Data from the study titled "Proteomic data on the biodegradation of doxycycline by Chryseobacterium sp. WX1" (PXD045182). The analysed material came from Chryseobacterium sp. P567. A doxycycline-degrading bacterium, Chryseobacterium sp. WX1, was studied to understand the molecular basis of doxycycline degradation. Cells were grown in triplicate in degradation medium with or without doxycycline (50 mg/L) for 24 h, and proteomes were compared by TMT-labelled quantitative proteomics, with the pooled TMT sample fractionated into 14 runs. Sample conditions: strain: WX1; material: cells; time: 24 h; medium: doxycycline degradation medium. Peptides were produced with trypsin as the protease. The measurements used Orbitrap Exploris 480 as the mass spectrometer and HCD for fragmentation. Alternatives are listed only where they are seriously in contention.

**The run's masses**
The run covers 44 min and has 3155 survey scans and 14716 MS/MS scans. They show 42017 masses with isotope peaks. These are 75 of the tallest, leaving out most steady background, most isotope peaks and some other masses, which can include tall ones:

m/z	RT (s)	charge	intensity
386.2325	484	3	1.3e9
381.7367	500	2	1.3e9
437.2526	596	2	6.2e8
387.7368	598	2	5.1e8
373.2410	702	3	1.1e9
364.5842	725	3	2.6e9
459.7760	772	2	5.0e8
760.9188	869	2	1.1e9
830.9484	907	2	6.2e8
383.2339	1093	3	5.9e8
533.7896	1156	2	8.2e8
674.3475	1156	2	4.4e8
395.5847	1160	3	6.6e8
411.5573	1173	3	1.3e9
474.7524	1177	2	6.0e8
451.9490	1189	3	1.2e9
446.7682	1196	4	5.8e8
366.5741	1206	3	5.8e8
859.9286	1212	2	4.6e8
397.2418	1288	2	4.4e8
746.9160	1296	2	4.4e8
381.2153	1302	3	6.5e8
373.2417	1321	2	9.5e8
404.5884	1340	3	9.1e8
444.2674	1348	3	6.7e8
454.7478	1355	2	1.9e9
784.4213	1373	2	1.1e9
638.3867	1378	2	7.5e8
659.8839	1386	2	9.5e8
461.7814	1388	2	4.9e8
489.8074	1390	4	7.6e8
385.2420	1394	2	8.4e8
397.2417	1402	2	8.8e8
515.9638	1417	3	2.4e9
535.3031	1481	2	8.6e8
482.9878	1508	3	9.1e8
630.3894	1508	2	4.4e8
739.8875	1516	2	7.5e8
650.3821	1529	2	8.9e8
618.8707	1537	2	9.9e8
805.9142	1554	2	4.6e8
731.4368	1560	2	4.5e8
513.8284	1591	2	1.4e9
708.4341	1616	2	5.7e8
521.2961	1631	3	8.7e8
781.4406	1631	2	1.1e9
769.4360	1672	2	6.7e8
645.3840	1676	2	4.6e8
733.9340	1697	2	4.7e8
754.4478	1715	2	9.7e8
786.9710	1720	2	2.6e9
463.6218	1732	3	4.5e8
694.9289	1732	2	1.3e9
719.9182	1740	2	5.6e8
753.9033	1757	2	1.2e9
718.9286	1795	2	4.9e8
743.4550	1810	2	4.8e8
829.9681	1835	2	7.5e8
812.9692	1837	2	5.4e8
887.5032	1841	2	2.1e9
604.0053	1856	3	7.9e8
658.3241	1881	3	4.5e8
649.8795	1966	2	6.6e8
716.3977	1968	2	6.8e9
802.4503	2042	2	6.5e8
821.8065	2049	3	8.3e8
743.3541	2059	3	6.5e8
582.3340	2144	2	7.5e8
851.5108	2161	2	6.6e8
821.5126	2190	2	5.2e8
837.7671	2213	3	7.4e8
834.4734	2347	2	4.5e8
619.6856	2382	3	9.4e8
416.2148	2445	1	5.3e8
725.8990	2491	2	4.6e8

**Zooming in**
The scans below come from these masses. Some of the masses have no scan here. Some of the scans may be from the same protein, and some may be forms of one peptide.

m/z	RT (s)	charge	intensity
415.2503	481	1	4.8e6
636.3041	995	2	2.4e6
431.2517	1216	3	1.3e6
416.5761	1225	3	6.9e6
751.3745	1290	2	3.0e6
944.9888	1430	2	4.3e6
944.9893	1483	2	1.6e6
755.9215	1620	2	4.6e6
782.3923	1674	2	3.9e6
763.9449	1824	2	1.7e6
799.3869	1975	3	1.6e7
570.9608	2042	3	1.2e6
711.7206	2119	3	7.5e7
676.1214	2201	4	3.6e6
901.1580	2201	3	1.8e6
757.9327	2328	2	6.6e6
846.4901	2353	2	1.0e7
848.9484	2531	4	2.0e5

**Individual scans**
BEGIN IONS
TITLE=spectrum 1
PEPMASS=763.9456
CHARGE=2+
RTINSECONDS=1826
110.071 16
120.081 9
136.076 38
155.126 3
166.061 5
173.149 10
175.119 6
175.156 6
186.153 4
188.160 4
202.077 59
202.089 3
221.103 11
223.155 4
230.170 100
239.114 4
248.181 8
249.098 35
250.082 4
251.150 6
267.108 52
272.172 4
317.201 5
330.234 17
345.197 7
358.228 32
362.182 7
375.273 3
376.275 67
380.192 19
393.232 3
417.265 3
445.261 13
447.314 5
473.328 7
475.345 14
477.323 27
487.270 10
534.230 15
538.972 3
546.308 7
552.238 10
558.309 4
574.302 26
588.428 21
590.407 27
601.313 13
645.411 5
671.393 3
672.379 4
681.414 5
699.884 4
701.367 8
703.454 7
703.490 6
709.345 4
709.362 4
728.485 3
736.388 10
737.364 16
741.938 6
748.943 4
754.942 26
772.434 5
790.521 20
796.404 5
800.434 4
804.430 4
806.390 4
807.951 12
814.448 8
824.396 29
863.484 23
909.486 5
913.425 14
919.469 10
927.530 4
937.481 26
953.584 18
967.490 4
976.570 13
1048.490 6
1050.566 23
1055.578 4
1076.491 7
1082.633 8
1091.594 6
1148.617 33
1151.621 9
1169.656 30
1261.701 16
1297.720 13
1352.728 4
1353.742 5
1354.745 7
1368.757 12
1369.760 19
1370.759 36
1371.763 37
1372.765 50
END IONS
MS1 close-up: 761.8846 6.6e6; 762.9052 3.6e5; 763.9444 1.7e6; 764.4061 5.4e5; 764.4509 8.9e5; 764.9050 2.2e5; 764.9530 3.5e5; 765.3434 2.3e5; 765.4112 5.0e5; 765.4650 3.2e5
Putative peptide: [TMT6plex]-QSEYSILTK[TMT6plex] (probable, 95%)
From: Aldo/keto reductase (EU348_09665, A0A411DM72, Chryseobacterium indologenes)
Explained peaks:
376.275  y1
477.323  y2
590.407  y3
703.490  y4
790.521  y5
953.584  y6
1082.633  y7
1169.656  y8
358.228  b1
445.261  b2
574.302  b3
737.364  b4
824.396  b5
937.481  b6
1050.566  b7
1151.621  b8
806.390  b5-H2O
919.469  b6-H2O
330.234  a1
417.265  a2
546.308  a3
796.404  a5
909.486  a6
754.942  precursor-H2O 2+
136.076  imm(Y)
230.170  whole tag

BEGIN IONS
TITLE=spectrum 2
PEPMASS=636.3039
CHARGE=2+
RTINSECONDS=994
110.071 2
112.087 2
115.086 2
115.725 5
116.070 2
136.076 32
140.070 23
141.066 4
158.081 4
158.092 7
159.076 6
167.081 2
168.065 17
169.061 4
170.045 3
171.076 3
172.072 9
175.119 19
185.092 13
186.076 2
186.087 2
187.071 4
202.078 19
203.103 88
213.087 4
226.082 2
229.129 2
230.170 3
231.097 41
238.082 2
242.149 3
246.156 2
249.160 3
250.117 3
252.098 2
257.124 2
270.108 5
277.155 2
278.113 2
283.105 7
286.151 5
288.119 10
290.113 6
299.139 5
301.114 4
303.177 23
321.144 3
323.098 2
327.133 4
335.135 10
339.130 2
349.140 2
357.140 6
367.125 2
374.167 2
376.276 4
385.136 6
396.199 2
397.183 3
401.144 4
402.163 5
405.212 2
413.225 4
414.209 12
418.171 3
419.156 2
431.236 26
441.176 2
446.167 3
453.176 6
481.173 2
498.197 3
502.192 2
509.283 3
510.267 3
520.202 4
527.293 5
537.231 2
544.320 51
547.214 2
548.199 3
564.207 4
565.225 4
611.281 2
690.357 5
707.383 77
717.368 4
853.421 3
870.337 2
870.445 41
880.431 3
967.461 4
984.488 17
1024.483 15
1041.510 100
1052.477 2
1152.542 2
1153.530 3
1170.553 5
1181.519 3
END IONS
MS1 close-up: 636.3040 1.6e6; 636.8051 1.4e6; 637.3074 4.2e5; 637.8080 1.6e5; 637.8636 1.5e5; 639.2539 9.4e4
Putative peptide: TEGNYYLQGAR (secure, 99%)
From: Ribonucleoside-diphosphate reductase subunit alpha (EU348_05175, A0A411DJS0, Chryseobacterium indologenes)
Explained peaks:
175.119  y1
246.156  y2
303.177  y3
431.236  y4
544.320  y5
707.383  y6
870.445  y7
984.488  y8
1041.510  y9
1170.553  y10
231.097  b2
288.119  b3
402.163  b4
565.225  b5
158.092  y1-NH3
229.129  y2-NH3
286.151  y3-NH3
413.225  y4-H2O
414.209  y4-NH3
527.293  y5-NH3
690.357  y6-NH3
853.421  y7-NH3
967.461  y8-NH3
1024.483  y9-NH3
1152.542  y10-H2O
1153.530  y10-NH3
213.087  b2-H2O
270.108  b3-H2O
385.136  b4-NH3
547.214  b5-H2O
548.199  b5-NH3
203.103  a2
374.167  a4
537.231  a5
159.076  internal EG-CO
169.061  internal EG-H2O
172.072  internal GN
186.087  internal QG
187.071  internal EG
242.149  internal LQ
249.160  internal YL-CO
250.117  internal NY-CO
257.124  internal QGA
277.155  internal YL
278.113  internal NY
283.105  internal EGN-H2O
299.139  internal YY-CO
301.114  internal EGN
327.133  internal YY
335.135  internal GNY
405.212  internal YLQ
441.176  internal NYY
498.197  internal GNYY
112.087  imm(R-NH3)
136.076  imm(Y)

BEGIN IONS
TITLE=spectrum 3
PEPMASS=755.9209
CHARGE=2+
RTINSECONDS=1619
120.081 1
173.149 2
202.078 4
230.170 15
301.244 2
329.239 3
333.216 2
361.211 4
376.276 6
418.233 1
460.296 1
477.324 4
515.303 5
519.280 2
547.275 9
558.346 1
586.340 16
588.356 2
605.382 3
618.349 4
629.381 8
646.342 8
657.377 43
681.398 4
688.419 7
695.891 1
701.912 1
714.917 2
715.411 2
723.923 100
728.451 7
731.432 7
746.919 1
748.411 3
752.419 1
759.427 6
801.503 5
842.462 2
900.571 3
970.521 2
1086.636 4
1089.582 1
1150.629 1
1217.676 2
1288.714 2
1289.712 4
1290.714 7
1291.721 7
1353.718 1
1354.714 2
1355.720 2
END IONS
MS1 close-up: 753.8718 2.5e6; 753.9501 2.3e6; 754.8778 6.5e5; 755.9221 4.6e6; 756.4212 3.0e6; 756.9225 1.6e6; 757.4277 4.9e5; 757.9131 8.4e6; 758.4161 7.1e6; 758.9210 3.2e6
Putative peptide: [TMT6plex]-MGEVIM[Oxidation]QTK[TMT6plex] (secure, 99%)
From: Ribonucleoside-diphosphate reductase subunit alpha (EU348_05175, A0A411DJS0, Chryseobacterium indologenes)
Explained peaks:
376.276  y1
477.324  y2
605.382  y3
752.419  y4
1150.629  y8
361.211  b1
418.233  b2
547.275  b3
646.342  b4
759.427  b5
460.296  y2-NH3
588.356  y3-NH3
688.419  y4-CH4SO
801.503  y5-CH4SO
900.571  y6-CH4SO
1086.636  y8-CH4SO
842.462  b6-CH4SO
970.521  b7-CH4SO
333.216  a1
519.280  a3
618.349  a4
731.432  a5
723.923  precursor-CH4SO 2+
746.919  precursor-H2O 2+
230.170  whole tag

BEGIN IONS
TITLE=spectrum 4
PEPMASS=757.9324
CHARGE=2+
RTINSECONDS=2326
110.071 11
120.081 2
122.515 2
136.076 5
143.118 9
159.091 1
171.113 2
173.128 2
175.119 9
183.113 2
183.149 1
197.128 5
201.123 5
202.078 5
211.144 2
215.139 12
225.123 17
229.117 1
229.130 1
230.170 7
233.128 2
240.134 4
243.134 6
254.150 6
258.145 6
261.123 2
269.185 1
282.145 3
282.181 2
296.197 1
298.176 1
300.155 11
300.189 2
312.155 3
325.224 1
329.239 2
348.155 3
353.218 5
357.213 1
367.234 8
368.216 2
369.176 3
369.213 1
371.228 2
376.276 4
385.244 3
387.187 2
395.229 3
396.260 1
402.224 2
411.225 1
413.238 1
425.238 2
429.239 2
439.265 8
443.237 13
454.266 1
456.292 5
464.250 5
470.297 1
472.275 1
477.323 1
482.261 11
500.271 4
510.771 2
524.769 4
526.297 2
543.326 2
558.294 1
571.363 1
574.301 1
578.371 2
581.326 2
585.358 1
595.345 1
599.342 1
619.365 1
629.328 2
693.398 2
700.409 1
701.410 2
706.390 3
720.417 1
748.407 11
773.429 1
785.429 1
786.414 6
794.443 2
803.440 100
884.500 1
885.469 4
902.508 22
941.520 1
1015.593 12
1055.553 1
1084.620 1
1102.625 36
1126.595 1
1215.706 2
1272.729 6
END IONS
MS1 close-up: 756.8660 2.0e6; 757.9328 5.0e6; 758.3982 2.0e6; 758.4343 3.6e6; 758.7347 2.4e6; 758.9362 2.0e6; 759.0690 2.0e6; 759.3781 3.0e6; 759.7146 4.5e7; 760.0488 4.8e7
Putative peptide: ELGISLVPYSPLAR (secure, 99%)
From: Aldo/keto reductase (EU348_09665, A0A411DM72, Chryseobacterium indologenes)
Explained peaks:
175.119  y1
456.292  y4
543.326  y5
706.390  y6
803.440  y7
402.224  y7 2+
902.508  y8
1015.593  y9
1102.625  y10
1215.706  y11
1272.729  y12
243.134  b2
300.155  b3
413.238  b4
500.271  b5
229.130  y2-NH3
439.265  y4-NH3
526.297  y5-NH3
785.429  y7-H2O
786.414  y7-NH3
884.500  y8-H2O
1084.620  y10-H2O
225.123  b2-H2O
282.145  b3-H2O
395.229  b4-H2O
482.261  b5-H2O
595.345  b6-H2O
215.139  a2
385.244  a4
472.275  a5
143.118  internal LG-CO
171.113  internal LG
173.128  internal IS-CO
183.113  internal IS-H2O
183.149  internal PL-CO
197.128  internal VP
201.123  internal IS
211.144  internal PL
233.128  internal PY-CO
240.134  internal GIS-H2O
258.145  internal GIS
261.123  internal PY
282.181  internal PLA
298.176  internal SPL
300.189  internal SLV
348.155  internal PYS
369.213  internal SPLA
371.228  internal LGIS
558.294  internal PYSPL
629.328  internal PYSPLA
136.076  imm(Y)

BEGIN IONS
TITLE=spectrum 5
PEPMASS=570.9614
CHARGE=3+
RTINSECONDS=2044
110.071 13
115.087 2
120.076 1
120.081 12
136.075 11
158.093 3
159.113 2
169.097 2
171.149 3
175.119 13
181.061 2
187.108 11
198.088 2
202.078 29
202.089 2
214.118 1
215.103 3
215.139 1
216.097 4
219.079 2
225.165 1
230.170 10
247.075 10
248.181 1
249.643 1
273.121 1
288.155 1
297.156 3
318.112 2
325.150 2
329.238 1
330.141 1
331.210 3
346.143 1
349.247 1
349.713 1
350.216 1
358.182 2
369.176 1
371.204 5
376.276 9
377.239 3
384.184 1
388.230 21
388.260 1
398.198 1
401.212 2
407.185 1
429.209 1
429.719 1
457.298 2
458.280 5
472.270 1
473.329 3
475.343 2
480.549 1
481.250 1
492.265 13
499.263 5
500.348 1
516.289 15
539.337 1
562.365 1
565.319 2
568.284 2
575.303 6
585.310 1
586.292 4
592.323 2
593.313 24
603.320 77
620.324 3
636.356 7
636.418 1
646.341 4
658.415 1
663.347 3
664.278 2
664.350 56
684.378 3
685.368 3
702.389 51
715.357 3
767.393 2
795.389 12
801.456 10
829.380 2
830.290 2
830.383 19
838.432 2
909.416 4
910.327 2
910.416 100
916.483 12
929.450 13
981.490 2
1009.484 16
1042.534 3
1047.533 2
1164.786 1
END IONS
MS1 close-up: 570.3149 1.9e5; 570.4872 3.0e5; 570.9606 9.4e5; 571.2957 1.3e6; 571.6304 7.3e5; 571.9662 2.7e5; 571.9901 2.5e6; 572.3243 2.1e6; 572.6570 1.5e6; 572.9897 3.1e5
Putative peptide: [TMT6plex]-FDTAMDVVSQGGVR (secure, 99%)
From: Ribonucleoside-diphosphate reductase subunit alpha (EU348_05175, A0A411DJS0, Chryseobacterium indologenes)
Explained peaks:
175.119  y1
331.210  y3
388.230  y4
516.289  y5
603.320  y6
702.389  y7
801.456  y8
916.483  y9
1047.533  y10
377.239  b1
492.265  b2
593.313  b3
664.350  b4
795.389  b5
910.416  b6
1009.484  b7
158.093  y1-NH3
371.204  y4-NH3
499.263  y5-NH3
585.310  y6-H2O
586.292  y6-NH3
684.378  y7-H2O
685.368  y7-NH3
575.303  b3-H2O
646.341  b4-H2O
349.247  a1
565.319  a3
636.356  a4
767.393  a5
981.490  a7
159.113  internal VS-CO
169.097  internal VS-H2O
187.108  internal VS
198.088  internal SQ-H2O
214.118  internal GGV
215.103  internal DV
216.097  internal SQ
219.079  internal MD-CO
247.075  internal MD
273.121  internal SQG
318.112  internal AMD
330.141  internal SQGG
346.143  internal MDV
120.081  imm(F)
230.170  whole tag

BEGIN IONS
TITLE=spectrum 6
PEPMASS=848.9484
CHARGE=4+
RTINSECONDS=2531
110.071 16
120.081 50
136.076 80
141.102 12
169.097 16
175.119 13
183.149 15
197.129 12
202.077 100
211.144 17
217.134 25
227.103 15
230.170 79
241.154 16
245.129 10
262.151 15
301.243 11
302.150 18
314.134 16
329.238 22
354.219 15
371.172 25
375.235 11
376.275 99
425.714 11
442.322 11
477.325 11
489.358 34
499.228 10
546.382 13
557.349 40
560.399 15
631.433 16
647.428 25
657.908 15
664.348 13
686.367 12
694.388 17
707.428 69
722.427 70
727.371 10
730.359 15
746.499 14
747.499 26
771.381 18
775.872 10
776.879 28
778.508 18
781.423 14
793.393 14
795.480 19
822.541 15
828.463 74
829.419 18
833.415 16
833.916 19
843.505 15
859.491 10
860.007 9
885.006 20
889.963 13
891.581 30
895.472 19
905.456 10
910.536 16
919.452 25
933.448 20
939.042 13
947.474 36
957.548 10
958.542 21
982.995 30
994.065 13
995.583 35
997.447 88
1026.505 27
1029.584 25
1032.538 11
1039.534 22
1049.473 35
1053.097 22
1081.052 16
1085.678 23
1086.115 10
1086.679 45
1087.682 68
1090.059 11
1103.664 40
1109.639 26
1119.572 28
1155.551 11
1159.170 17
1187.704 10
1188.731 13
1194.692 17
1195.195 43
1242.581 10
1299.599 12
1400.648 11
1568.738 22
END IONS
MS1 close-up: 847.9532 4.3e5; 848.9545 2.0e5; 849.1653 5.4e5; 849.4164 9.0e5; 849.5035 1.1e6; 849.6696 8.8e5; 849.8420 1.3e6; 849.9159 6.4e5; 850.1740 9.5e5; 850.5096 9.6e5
Putative peptide: [TMT6plex]-GSSASDSGSDK[TMT6plex]DILDALTFTASTPSFK[TMT6plex] (probable, 90%)
From: RagB/SusD family nutrient uptake outer membrane protein (EU348_03055, A0A411DIM2, Chryseobacterium indologenes)
Explained peaks:
376.275  y1
707.428  y4
354.219  y4 2+
776.879  b12 2+
833.415  b13 2+
889.963  b14 2+
947.474  b15 2+
982.995  b16 2+
1039.534  b17 2+
1090.059  b18 2+
1081.052  b18-H2O 2+
120.081  imm(F)
230.170  whole tag
833.916  b13 2+ iso1
Probably mixed in: [TMT6plex]-VIDLSAEK[TMT6plex]EPDIFAAIK[TMT6plex], charge 3, m/z 849.51; its peaks: b2 442.322, y2 489.358, b3 557.349, y3 560.399, y4 631.433, y6 891.581, b7 957.548, y8 1103.664

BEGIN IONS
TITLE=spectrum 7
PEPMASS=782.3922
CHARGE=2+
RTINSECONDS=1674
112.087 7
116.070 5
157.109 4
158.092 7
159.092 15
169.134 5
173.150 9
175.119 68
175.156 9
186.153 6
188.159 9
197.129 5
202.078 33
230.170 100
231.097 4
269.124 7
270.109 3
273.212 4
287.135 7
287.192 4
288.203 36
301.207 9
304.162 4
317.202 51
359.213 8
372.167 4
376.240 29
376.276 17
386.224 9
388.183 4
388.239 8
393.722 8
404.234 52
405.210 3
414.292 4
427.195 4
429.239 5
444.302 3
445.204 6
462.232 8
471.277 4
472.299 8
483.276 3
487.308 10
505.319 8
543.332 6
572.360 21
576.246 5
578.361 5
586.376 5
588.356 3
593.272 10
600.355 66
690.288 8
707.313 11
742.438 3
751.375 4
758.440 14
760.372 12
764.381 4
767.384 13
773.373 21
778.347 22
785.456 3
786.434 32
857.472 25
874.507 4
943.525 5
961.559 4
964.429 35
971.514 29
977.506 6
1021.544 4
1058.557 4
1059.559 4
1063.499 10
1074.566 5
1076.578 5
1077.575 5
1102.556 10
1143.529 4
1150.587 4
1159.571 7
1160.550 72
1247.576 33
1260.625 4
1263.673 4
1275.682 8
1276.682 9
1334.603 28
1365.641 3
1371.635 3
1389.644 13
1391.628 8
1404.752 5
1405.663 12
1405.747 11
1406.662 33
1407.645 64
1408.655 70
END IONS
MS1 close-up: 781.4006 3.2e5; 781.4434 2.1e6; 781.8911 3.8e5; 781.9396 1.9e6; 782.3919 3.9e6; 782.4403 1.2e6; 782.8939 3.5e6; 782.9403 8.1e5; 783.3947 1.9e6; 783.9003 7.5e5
Putative peptide: [TMT6plex]-SSPVWANMGTER (secure, 99%)
From: Ribonucleoside-diphosphate reductase subunit alpha (EU348_05175, A0A411DJS0, Chryseobacterium indologenes)
Explained peaks:
175.119  y1
304.162  y2
405.210  y3
462.232  y4
593.272  y5
707.313  y6
778.347  y7
964.429  y8
1063.499  y9
1160.550  y10
1247.576  y11
317.202  b1
404.234  b2
600.355  b4
786.434  b5
857.472  b6
971.514  b7
1102.556  b8
1159.571  b9
1260.625  b10
157.109  y1-H2O
158.092  y1-NH3
287.135  y2-NH3
388.183  y3-NH3
445.204  y4-NH3
576.246  y5-NH3
690.288  y6-NH3
1143.529  y10-NH3
386.224  b2-H2O
483.276  b3-H2O
376.240  a2
572.360  a4
758.440  a5
943.525  a7
1074.566  a8
169.134  internal PV-CO
197.129  internal PV
231.097  internal TE
372.167  internal WAN
112.087  imm(R-NH3)
159.092  imm(W)
230.170  whole tag

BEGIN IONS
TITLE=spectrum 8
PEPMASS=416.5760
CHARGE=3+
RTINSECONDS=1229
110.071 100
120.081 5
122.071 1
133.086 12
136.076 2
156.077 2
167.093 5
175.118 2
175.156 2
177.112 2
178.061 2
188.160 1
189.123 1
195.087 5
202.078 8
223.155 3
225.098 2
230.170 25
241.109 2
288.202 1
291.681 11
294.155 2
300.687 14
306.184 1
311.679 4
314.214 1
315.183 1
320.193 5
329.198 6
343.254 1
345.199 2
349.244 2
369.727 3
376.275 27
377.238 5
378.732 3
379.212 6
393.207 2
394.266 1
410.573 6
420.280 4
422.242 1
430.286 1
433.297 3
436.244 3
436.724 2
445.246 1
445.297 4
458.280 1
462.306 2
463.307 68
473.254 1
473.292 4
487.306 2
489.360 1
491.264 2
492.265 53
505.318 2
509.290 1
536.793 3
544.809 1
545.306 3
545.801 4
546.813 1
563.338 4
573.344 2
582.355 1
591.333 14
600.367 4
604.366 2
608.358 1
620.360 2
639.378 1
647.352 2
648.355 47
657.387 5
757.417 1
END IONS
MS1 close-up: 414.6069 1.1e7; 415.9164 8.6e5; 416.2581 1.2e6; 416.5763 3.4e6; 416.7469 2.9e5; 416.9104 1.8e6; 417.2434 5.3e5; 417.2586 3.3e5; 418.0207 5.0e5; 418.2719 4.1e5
Putative peptide: [TMT6plex]-FDVGHSK[TMT6plex] (secure, 99%)
From: TolC family protein (EU348_02265, A0A411DI96, Chryseobacterium indologenes)
Explained peaks:
376.275  y1
463.307  y2
600.367  y3
300.687  y3 2+
657.387  y4
329.198  y4 2+
378.732  y5 2+
436.244  y6 2+
377.238  b1
492.265  b2
591.333  b3
648.355  b4
393.207  b5 2+
436.724  b6 2+
445.297  y2-H2O
223.155  y2-H2O 2+
582.355  y3-H2O
291.681  y3-H2O 2+
639.378  y4-H2O
320.193  y4-H2O 2+
369.727  y5-H2O 2+
349.244  a1
563.338  a3
620.360  a4
410.573  precursor-H2O 3+
167.093  internal GH-CO
195.087  internal GH
225.098  internal HS
294.155  internal VGH
110.071  imm(H)
120.081  imm(F)
230.170  whole tag

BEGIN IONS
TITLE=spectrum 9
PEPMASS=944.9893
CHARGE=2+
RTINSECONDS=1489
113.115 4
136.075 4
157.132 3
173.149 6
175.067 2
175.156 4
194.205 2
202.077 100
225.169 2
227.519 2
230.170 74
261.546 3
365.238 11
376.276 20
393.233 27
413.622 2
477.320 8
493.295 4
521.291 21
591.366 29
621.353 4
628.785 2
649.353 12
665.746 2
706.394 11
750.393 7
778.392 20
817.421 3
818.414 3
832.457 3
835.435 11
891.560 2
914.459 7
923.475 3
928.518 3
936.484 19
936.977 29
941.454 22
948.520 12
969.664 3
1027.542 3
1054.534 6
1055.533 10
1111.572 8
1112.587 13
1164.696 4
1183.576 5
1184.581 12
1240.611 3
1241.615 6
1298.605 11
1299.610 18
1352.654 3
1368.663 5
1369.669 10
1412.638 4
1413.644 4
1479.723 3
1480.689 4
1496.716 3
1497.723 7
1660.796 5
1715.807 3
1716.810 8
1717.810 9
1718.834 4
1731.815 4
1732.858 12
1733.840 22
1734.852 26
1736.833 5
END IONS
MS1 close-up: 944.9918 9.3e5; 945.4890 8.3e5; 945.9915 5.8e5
Putative peptide: [TMT6plex]-YQQEYLEN[Deamidated]NTK[TMT6plex] (secure, 99%)
From: Aldo/keto reductase (EU348_09665, A0A411DM72, Chryseobacterium indologenes)
Explained peaks:
376.276  y1
477.320  y2
591.366  y3
706.394  y4
835.435  y5
948.520  y6
1111.572  y7
1240.611  y8
1368.663  y9
1496.716  y10
393.233  b1
521.291  b2
649.353  b3
778.392  b4
941.454  b5
1054.534  b6
1183.576  b7
1298.605  b8
1412.638  b9
817.421  y5-H2O
818.414  y5-NH3
1479.723  y10-NH3
365.238  a1
493.295  a2
621.353  a3
750.393  a4
936.484  precursor-NH3 2+
136.075  imm(Y)
230.170  whole tag
1299.610  b8 iso1
1413.644  b9 iso1

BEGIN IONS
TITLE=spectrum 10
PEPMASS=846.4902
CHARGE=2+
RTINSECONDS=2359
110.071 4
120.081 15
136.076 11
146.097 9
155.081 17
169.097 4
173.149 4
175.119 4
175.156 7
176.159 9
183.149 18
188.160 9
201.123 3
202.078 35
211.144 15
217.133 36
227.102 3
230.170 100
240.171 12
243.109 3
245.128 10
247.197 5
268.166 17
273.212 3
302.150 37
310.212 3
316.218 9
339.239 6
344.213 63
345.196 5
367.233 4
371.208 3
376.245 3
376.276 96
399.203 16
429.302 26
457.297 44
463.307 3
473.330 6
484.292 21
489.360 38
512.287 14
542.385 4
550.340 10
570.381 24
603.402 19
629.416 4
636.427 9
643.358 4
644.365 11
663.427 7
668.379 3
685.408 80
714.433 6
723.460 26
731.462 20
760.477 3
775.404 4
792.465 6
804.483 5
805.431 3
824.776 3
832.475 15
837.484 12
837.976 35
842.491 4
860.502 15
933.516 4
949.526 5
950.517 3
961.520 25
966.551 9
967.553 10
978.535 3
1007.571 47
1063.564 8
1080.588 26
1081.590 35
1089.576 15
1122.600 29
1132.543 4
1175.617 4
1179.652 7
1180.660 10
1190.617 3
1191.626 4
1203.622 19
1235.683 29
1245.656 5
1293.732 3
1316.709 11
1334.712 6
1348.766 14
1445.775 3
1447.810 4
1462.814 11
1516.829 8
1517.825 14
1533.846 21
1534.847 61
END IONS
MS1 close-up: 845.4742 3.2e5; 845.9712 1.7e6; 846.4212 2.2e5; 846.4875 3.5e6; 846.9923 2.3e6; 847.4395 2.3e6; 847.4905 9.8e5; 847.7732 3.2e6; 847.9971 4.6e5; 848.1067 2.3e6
Putative peptide: [TMT6plex]-NILDFEQNLK[TMT6plex] (secure, 99%)
From: TolC family protein (EU348_02265, A0A411DI96, Chryseobacterium indologenes)
Explained peaks:
376.276  y1
489.360  y2
603.402  y3
731.462  y4
860.502  y5
1007.571  y6
1122.600  y7
1235.683  y8
1348.766  y9
344.213  b1
457.297  b2
570.381  b3
685.408  b4
832.475  b5
961.520  b6
1089.576  b7
1203.622  b8
1316.709  b9
714.433  y4-NH3
842.491  y5-H2O
668.379  b4-NH3
316.218  a1
429.302  a2
542.385  a3
804.483  a5
837.484  precursor-H2O 2+
837.976  precursor-NH3 2+
243.109  internal QN
120.081  imm(F)
230.170  whole tag

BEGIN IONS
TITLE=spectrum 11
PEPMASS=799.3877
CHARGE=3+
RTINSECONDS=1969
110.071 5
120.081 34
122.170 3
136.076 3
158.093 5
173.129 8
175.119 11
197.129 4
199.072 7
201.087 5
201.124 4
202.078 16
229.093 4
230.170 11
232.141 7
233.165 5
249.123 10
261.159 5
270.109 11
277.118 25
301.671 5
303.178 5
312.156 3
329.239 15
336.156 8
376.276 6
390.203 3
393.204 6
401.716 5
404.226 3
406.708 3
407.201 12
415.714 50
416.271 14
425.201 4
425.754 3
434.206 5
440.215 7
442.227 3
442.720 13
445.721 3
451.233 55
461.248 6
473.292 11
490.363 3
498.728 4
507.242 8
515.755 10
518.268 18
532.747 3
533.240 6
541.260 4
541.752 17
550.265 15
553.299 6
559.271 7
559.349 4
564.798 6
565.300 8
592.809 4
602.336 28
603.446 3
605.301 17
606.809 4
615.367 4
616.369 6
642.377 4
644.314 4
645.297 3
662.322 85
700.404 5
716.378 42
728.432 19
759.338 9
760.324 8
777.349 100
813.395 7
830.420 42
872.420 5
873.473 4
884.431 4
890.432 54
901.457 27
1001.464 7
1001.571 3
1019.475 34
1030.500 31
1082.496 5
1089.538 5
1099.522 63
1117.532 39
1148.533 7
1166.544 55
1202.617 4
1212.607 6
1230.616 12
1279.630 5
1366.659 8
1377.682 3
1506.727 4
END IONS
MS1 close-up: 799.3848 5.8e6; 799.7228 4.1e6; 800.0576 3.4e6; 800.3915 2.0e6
Putative peptide: [TMT6plex]-VSGENNAESIFEIN[Deamidated]GSGGTAGR (secure, 99%)
From: RagB/SusD family nutrient uptake outer membrane protein (EU348_03055, A0A411DIM2, Chryseobacterium indologenes)
Explained peaks:
175.119  y1
232.141  y2
303.178  y3
404.226  y4
461.248  y5
518.268  y6
605.301  y7
662.322  y8
777.349  y9
890.432  y10
445.721  y10 2+
1019.475  y11
1166.544  y12
1279.630  y13
1366.659  y14
329.239  b1
416.271  b2
473.292  b3
602.336  b4
716.378  b5
830.420  b6
901.457  b7
1030.500  b8
1117.532  b9
1230.616  b10
1377.682  b11
1506.727  b12
158.093  y1-NH3
644.314  y8-H2O
645.297  y8-NH3
759.338  y9-H2O
760.324  y9-NH3
872.420  y10-H2O
1001.464  y11-H2O
1148.533  y12-H2O
813.395  b6-NH3
884.431  b7-NH3
1099.522  b9-H2O
1212.607  b10-H2O
1089.538  a9
1202.617  a10
173.129  internal SI-CO
201.087  internal AE
201.124  internal SI
229.093  internal NN
233.165  internal IF-CO
249.123  internal FE-CO
261.159  internal IF
277.118  internal FE
390.203  internal IFE
120.081  imm(F)
230.170  whole tag

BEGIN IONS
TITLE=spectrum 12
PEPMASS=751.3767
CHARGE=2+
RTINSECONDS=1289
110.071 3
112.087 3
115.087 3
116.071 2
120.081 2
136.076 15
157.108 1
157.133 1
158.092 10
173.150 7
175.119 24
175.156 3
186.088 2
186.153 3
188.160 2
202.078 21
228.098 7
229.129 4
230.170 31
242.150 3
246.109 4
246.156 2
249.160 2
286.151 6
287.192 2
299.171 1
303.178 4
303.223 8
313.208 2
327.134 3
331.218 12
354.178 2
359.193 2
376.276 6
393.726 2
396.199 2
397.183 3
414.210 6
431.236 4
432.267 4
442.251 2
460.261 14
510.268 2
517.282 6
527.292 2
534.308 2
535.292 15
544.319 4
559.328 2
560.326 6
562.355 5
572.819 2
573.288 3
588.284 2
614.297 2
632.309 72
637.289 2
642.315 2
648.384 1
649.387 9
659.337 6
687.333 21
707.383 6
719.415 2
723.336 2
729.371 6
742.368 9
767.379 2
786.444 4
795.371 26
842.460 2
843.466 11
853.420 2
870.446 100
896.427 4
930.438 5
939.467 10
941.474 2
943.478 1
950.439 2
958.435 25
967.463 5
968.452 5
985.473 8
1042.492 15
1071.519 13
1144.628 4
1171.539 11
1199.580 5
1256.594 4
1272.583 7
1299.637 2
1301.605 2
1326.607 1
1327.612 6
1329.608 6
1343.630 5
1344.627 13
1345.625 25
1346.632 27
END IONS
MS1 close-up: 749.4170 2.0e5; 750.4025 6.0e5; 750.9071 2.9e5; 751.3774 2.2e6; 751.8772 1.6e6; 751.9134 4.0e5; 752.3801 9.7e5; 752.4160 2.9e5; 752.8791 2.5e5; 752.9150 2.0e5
Compared with scan 2, this peptide measures about 230.15 Da heavier. Shared peaks include scan 2's y1, y2, y3, y4, y5, y6 and y7. Moved by the same mass: scan 2's b4 to 632.309, b5 to 795.371.
Putative peptide: [TMT6plex]-TEGN[Deamidated]YYLQGAR (secure, 99%)
From: Ribonucleoside-diphosphate reductase subunit alpha (EU348_05175, A0A411DJS0, Chryseobacterium indologenes)
Explained peaks:
175.119  y1
246.156  y2
303.178  y3
431.236  y4
544.319  y5
707.383  y6
870.446  y7
985.473  y8
1042.492  y9
1171.539  y10
331.218  b1
460.261  b2
517.282  b3
632.309  b4
795.371  b5
958.435  b6
1071.519  b7
1199.580  b8
1256.594  b9
157.108  y1-H2O
158.092  y1-NH3
229.129  y2-NH3
286.151  y3-NH3
414.210  y4-NH3
527.292  y5-NH3
853.420  y7-NH3
968.452  y8-NH3
442.251  b2-H2O
614.297  b4-H2O
303.223  a1
432.267  a2
767.379  a5
930.438  a6
742.368  precursor-H2O 2+
186.088  internal QG
242.150  internal LQ
299.171  internal LQG
327.134  internal YY
112.087  imm(R-NH3)
136.076  imm(Y)
230.170  whole tag

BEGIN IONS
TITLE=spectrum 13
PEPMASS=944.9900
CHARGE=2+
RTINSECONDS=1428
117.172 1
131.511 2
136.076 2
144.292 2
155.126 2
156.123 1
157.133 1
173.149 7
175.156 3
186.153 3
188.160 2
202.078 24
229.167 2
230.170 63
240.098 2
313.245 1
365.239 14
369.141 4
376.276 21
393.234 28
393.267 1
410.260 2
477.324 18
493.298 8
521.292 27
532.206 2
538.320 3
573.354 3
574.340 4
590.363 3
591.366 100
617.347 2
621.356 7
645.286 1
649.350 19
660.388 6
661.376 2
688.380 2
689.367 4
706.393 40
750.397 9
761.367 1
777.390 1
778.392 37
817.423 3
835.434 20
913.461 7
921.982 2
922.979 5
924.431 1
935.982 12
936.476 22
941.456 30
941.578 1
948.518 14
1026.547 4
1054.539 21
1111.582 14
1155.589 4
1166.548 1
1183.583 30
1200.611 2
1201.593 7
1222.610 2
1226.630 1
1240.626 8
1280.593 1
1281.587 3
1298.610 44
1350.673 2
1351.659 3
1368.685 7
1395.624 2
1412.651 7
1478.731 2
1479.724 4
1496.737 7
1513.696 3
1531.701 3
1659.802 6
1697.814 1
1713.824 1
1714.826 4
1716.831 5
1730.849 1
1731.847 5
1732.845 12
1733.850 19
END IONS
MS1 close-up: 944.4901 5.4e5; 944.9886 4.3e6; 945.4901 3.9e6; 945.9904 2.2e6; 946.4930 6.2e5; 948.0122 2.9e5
The same precursor as scan 9. Recurring here: that scan's y3, y4, y5, y6, y7, y8, y9 and y10.
Putative peptide: [TMT6plex]-YQQEYLEN[Deamidated]NTK[TMT6plex] (secure, 99%)
From: Aldo/keto reductase (EU348_09665, A0A411DM72, Chryseobacterium indologenes)
Explained peaks:
376.276  y1
477.324  y2
591.366  y3
706.393  y4
835.434  y5
948.518  y6
1111.582  y7
1240.626  y8
1368.685  y9
1496.737  y10
393.234  b1
521.292  b2
649.350  b3
778.392  b4
941.456  b5
1054.539  b6
1183.583  b7
1298.610  b8
1412.651  b9
1513.696  b10
573.354  y3-H2O
574.340  y3-NH3
688.380  y4-H2O
689.367  y4-NH3
817.423  y5-H2O
1222.610  y8-H2O
1350.673  y9-H2O
1351.659  y9-NH3
1478.731  y10-H2O
1479.724  y10-NH3
761.367  b4-NH3
924.431  b5-NH3
1166.548  b7-NH3
1280.593  b8-H2O
1281.587  b8-NH3
1395.624  b9-NH3
365.239  a1
493.298  a2
621.356  a3
750.397  a4
913.461  a5
1026.547  a6
1155.589  a7
935.982  precursor-H2O 2+
936.476  precursor-NH3 2+
136.076  imm(Y)
230.170  whole tag

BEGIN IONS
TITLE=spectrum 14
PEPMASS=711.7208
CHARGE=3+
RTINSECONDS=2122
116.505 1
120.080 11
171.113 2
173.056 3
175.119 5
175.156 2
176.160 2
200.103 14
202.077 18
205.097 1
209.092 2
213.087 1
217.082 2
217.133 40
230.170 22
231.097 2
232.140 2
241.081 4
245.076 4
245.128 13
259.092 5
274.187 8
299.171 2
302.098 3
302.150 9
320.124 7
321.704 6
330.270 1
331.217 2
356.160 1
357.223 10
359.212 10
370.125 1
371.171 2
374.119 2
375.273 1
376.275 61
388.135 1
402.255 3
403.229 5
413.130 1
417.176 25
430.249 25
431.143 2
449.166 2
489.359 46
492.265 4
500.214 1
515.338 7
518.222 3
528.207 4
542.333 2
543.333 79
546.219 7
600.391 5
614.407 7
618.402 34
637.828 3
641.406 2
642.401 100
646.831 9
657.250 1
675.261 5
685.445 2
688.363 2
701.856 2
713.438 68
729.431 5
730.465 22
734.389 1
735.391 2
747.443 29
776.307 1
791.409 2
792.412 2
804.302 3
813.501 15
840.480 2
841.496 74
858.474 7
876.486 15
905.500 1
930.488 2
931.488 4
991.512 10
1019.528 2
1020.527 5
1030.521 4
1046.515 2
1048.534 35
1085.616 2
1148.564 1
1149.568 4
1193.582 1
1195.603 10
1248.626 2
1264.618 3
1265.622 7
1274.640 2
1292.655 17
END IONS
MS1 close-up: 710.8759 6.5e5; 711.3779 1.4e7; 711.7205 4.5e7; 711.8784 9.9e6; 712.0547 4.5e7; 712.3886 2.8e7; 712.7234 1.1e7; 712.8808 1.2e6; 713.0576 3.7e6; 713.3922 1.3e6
Putative peptide: none found

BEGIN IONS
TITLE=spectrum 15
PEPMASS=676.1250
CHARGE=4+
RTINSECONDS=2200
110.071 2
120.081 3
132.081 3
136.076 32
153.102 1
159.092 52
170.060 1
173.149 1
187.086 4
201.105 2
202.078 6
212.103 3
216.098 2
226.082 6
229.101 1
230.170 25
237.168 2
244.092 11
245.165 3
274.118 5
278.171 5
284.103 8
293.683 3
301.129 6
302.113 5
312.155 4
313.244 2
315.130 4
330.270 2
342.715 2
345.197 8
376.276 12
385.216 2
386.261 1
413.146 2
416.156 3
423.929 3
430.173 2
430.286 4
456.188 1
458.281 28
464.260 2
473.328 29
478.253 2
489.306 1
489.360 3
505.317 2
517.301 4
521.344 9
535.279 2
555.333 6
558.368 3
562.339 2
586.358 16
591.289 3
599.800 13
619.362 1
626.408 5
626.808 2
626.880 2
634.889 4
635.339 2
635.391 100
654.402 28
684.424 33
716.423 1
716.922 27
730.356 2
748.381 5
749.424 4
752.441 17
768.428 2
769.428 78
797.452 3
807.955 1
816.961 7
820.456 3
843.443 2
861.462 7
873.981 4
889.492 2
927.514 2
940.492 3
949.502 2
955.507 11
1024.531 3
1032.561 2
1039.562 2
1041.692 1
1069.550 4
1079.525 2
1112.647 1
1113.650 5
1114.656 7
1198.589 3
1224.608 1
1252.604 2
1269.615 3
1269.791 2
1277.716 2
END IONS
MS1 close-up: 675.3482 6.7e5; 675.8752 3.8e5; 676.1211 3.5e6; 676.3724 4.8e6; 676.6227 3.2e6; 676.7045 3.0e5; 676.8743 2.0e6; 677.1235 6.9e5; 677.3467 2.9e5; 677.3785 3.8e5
Putative peptide: [TMT6plex]-DLPVDWNEAYPMK[TMT6plex]PNPK[TMT6plex] (probable, 90%)
From: Iminophenyl-pyruvate dimer synthase domain-containing protein (EU348_01030, A0A411DHI5, Chryseobacterium indologenes)
Explained peaks:
376.276  y1
473.328  y2
237.168  y2 2+
684.424  y4
342.715  y4 2+
521.344  y5 2+
635.391  y7 2+
423.929  y7 3+
716.922  y8 2+
752.441  y9 2+
816.961  y10 2+
873.981  y11 2+
1024.531  y13 2+
345.197  b1
458.281  b2
555.333  b3
654.402  b4
769.428  b5
955.507  b6
1069.550  b7
1198.589  b8
626.880  y7-NH3 2+
807.955  y10-H2O 2+
1252.604  b9-NH3
430.286  a2
626.408  a4
927.514  a6
201.105  internal PM-CO
212.103  internal PN
216.098  internal NE-CO
226.082  internal NE-H2O
229.101  internal PM
244.092  internal NE
274.118  internal DW-CO
301.129  internal WN
302.113  internal DW
312.155  internal PVD
315.130  internal NEA
416.156  internal DWN
430.173  internal WNE
489.306  internal MK[TMT6plex]
586.358  internal PMK[TMT6plex]
749.424  internal YPMK[TMT6plex]
797.452  internal PMK[TMT6plex]PN
136.076  imm(Y)
159.092  imm(W)
230.170  whole tag

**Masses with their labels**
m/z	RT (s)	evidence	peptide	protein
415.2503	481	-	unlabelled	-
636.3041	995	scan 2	TEGNYYLQGAR	Ribonucleoside-diphosphate reductase subunit alpha (A0A411DJS0)
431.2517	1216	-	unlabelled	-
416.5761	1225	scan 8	[TMT6plex]-FDVGHSK[TMT6plex]	TolC family protein (A0A411DI96)
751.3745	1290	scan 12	[TMT6plex]-TEGN[Deamidated]YYLQGAR	Ribonucleoside-diphosphate reductase subunit alpha (A0A411DJS0)
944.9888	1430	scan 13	[TMT6plex]-YQQEYLEN[Deamidated]NTK[TMT6plex]	Aldo/keto reductase (A0A411DM72)
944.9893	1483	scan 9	[TMT6plex]-YQQEYLEN[Deamidated]NTK[TMT6plex]	Aldo/keto reductase (A0A411DM72)
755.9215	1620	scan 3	[TMT6plex]-MGEVIM[Oxidation]QTK[TMT6plex]	Ribonucleoside-diphosphate reductase subunit alpha (A0A411DJS0)
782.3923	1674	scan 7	[TMT6plex]-SSPVWANMGTER	Ribonucleoside-diphosphate reductase subunit alpha (A0A411DJS0)
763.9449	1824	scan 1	[TMT6plex]-QSEYSILTK[TMT6plex]	Aldo/keto reductase (A0A411DM72)
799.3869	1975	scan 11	[TMT6plex]-VSGENNAESIFEIN[Deamidated]GSGGTAGR	RagB/SusD family nutrient uptake outer membrane protein (A0A411DIM2)
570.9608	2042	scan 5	[TMT6plex]-FDTAMDVVSQGGVR	Ribonucleoside-diphosphate reductase subunit alpha (A0A411DJS0)
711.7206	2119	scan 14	unlabelled	-
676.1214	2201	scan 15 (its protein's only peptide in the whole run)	[TMT6plex]-DLPVDWNEAYPMK[TMT6plex]PNPK[TMT6plex]	Iminophenyl-pyruvate dimer synthase domain-containing protein (A0A411DHI5) (rests on one peptide)
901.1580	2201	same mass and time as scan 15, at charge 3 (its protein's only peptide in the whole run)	[TMT6plex]-DLPVDWNEAYPMK[TMT6plex]PNPK[TMT6plex]	Iminophenyl-pyruvate dimer synthase domain-containing protein (A0A411DHI5) (rests on one peptide)
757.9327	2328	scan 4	ELGISLVPYSPLAR	Aldo/keto reductase (A0A411DM72)
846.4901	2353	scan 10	[TMT6plex]-NILDFEQNLK[TMT6plex]	TolC family protein (A0A411DI96)
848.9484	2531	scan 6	[TMT6plex]-GSSASDSGSDK[TMT6plex]DILDALTFTASTPSFK[TMT6plex]	RagB/SusD family nutrient uptake outer membrane protein (A0A411DIM2)

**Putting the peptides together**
- Scans 1, 4, 9 and 13: 3 peptides of Aldo/keto reductase (EU348_09665, A0A411DM72, Chryseobacterium indologenes). These scans cover residues 180-188, 200-213 and 237-247 of its 333 residues.
- Scans 2, 3, 5, 7 and 12: 4 peptides of Ribonucleoside-diphosphate reductase subunit alpha (EU348_05175, A0A411DJS0, Chryseobacterium indologenes). These scans cover residues 66-77, 99-107, 142-155 and 305-315 of its 552 residues.
- Scans 6 and 11: 2 peptides of RagB/SusD family nutrient uptake outer membrane protein (EU348_03055, A0A411DIM2, Chryseobacterium indologenes). These scans cover residues 84-110 and 261-282 of its 483 residues.
- Scans 8 and 10: 2 peptides of TolC family protein (EU348_02265, A0A411DI96, Chryseobacterium indologenes). These scans cover residues 77-83 and 191-200 of its 413 residues.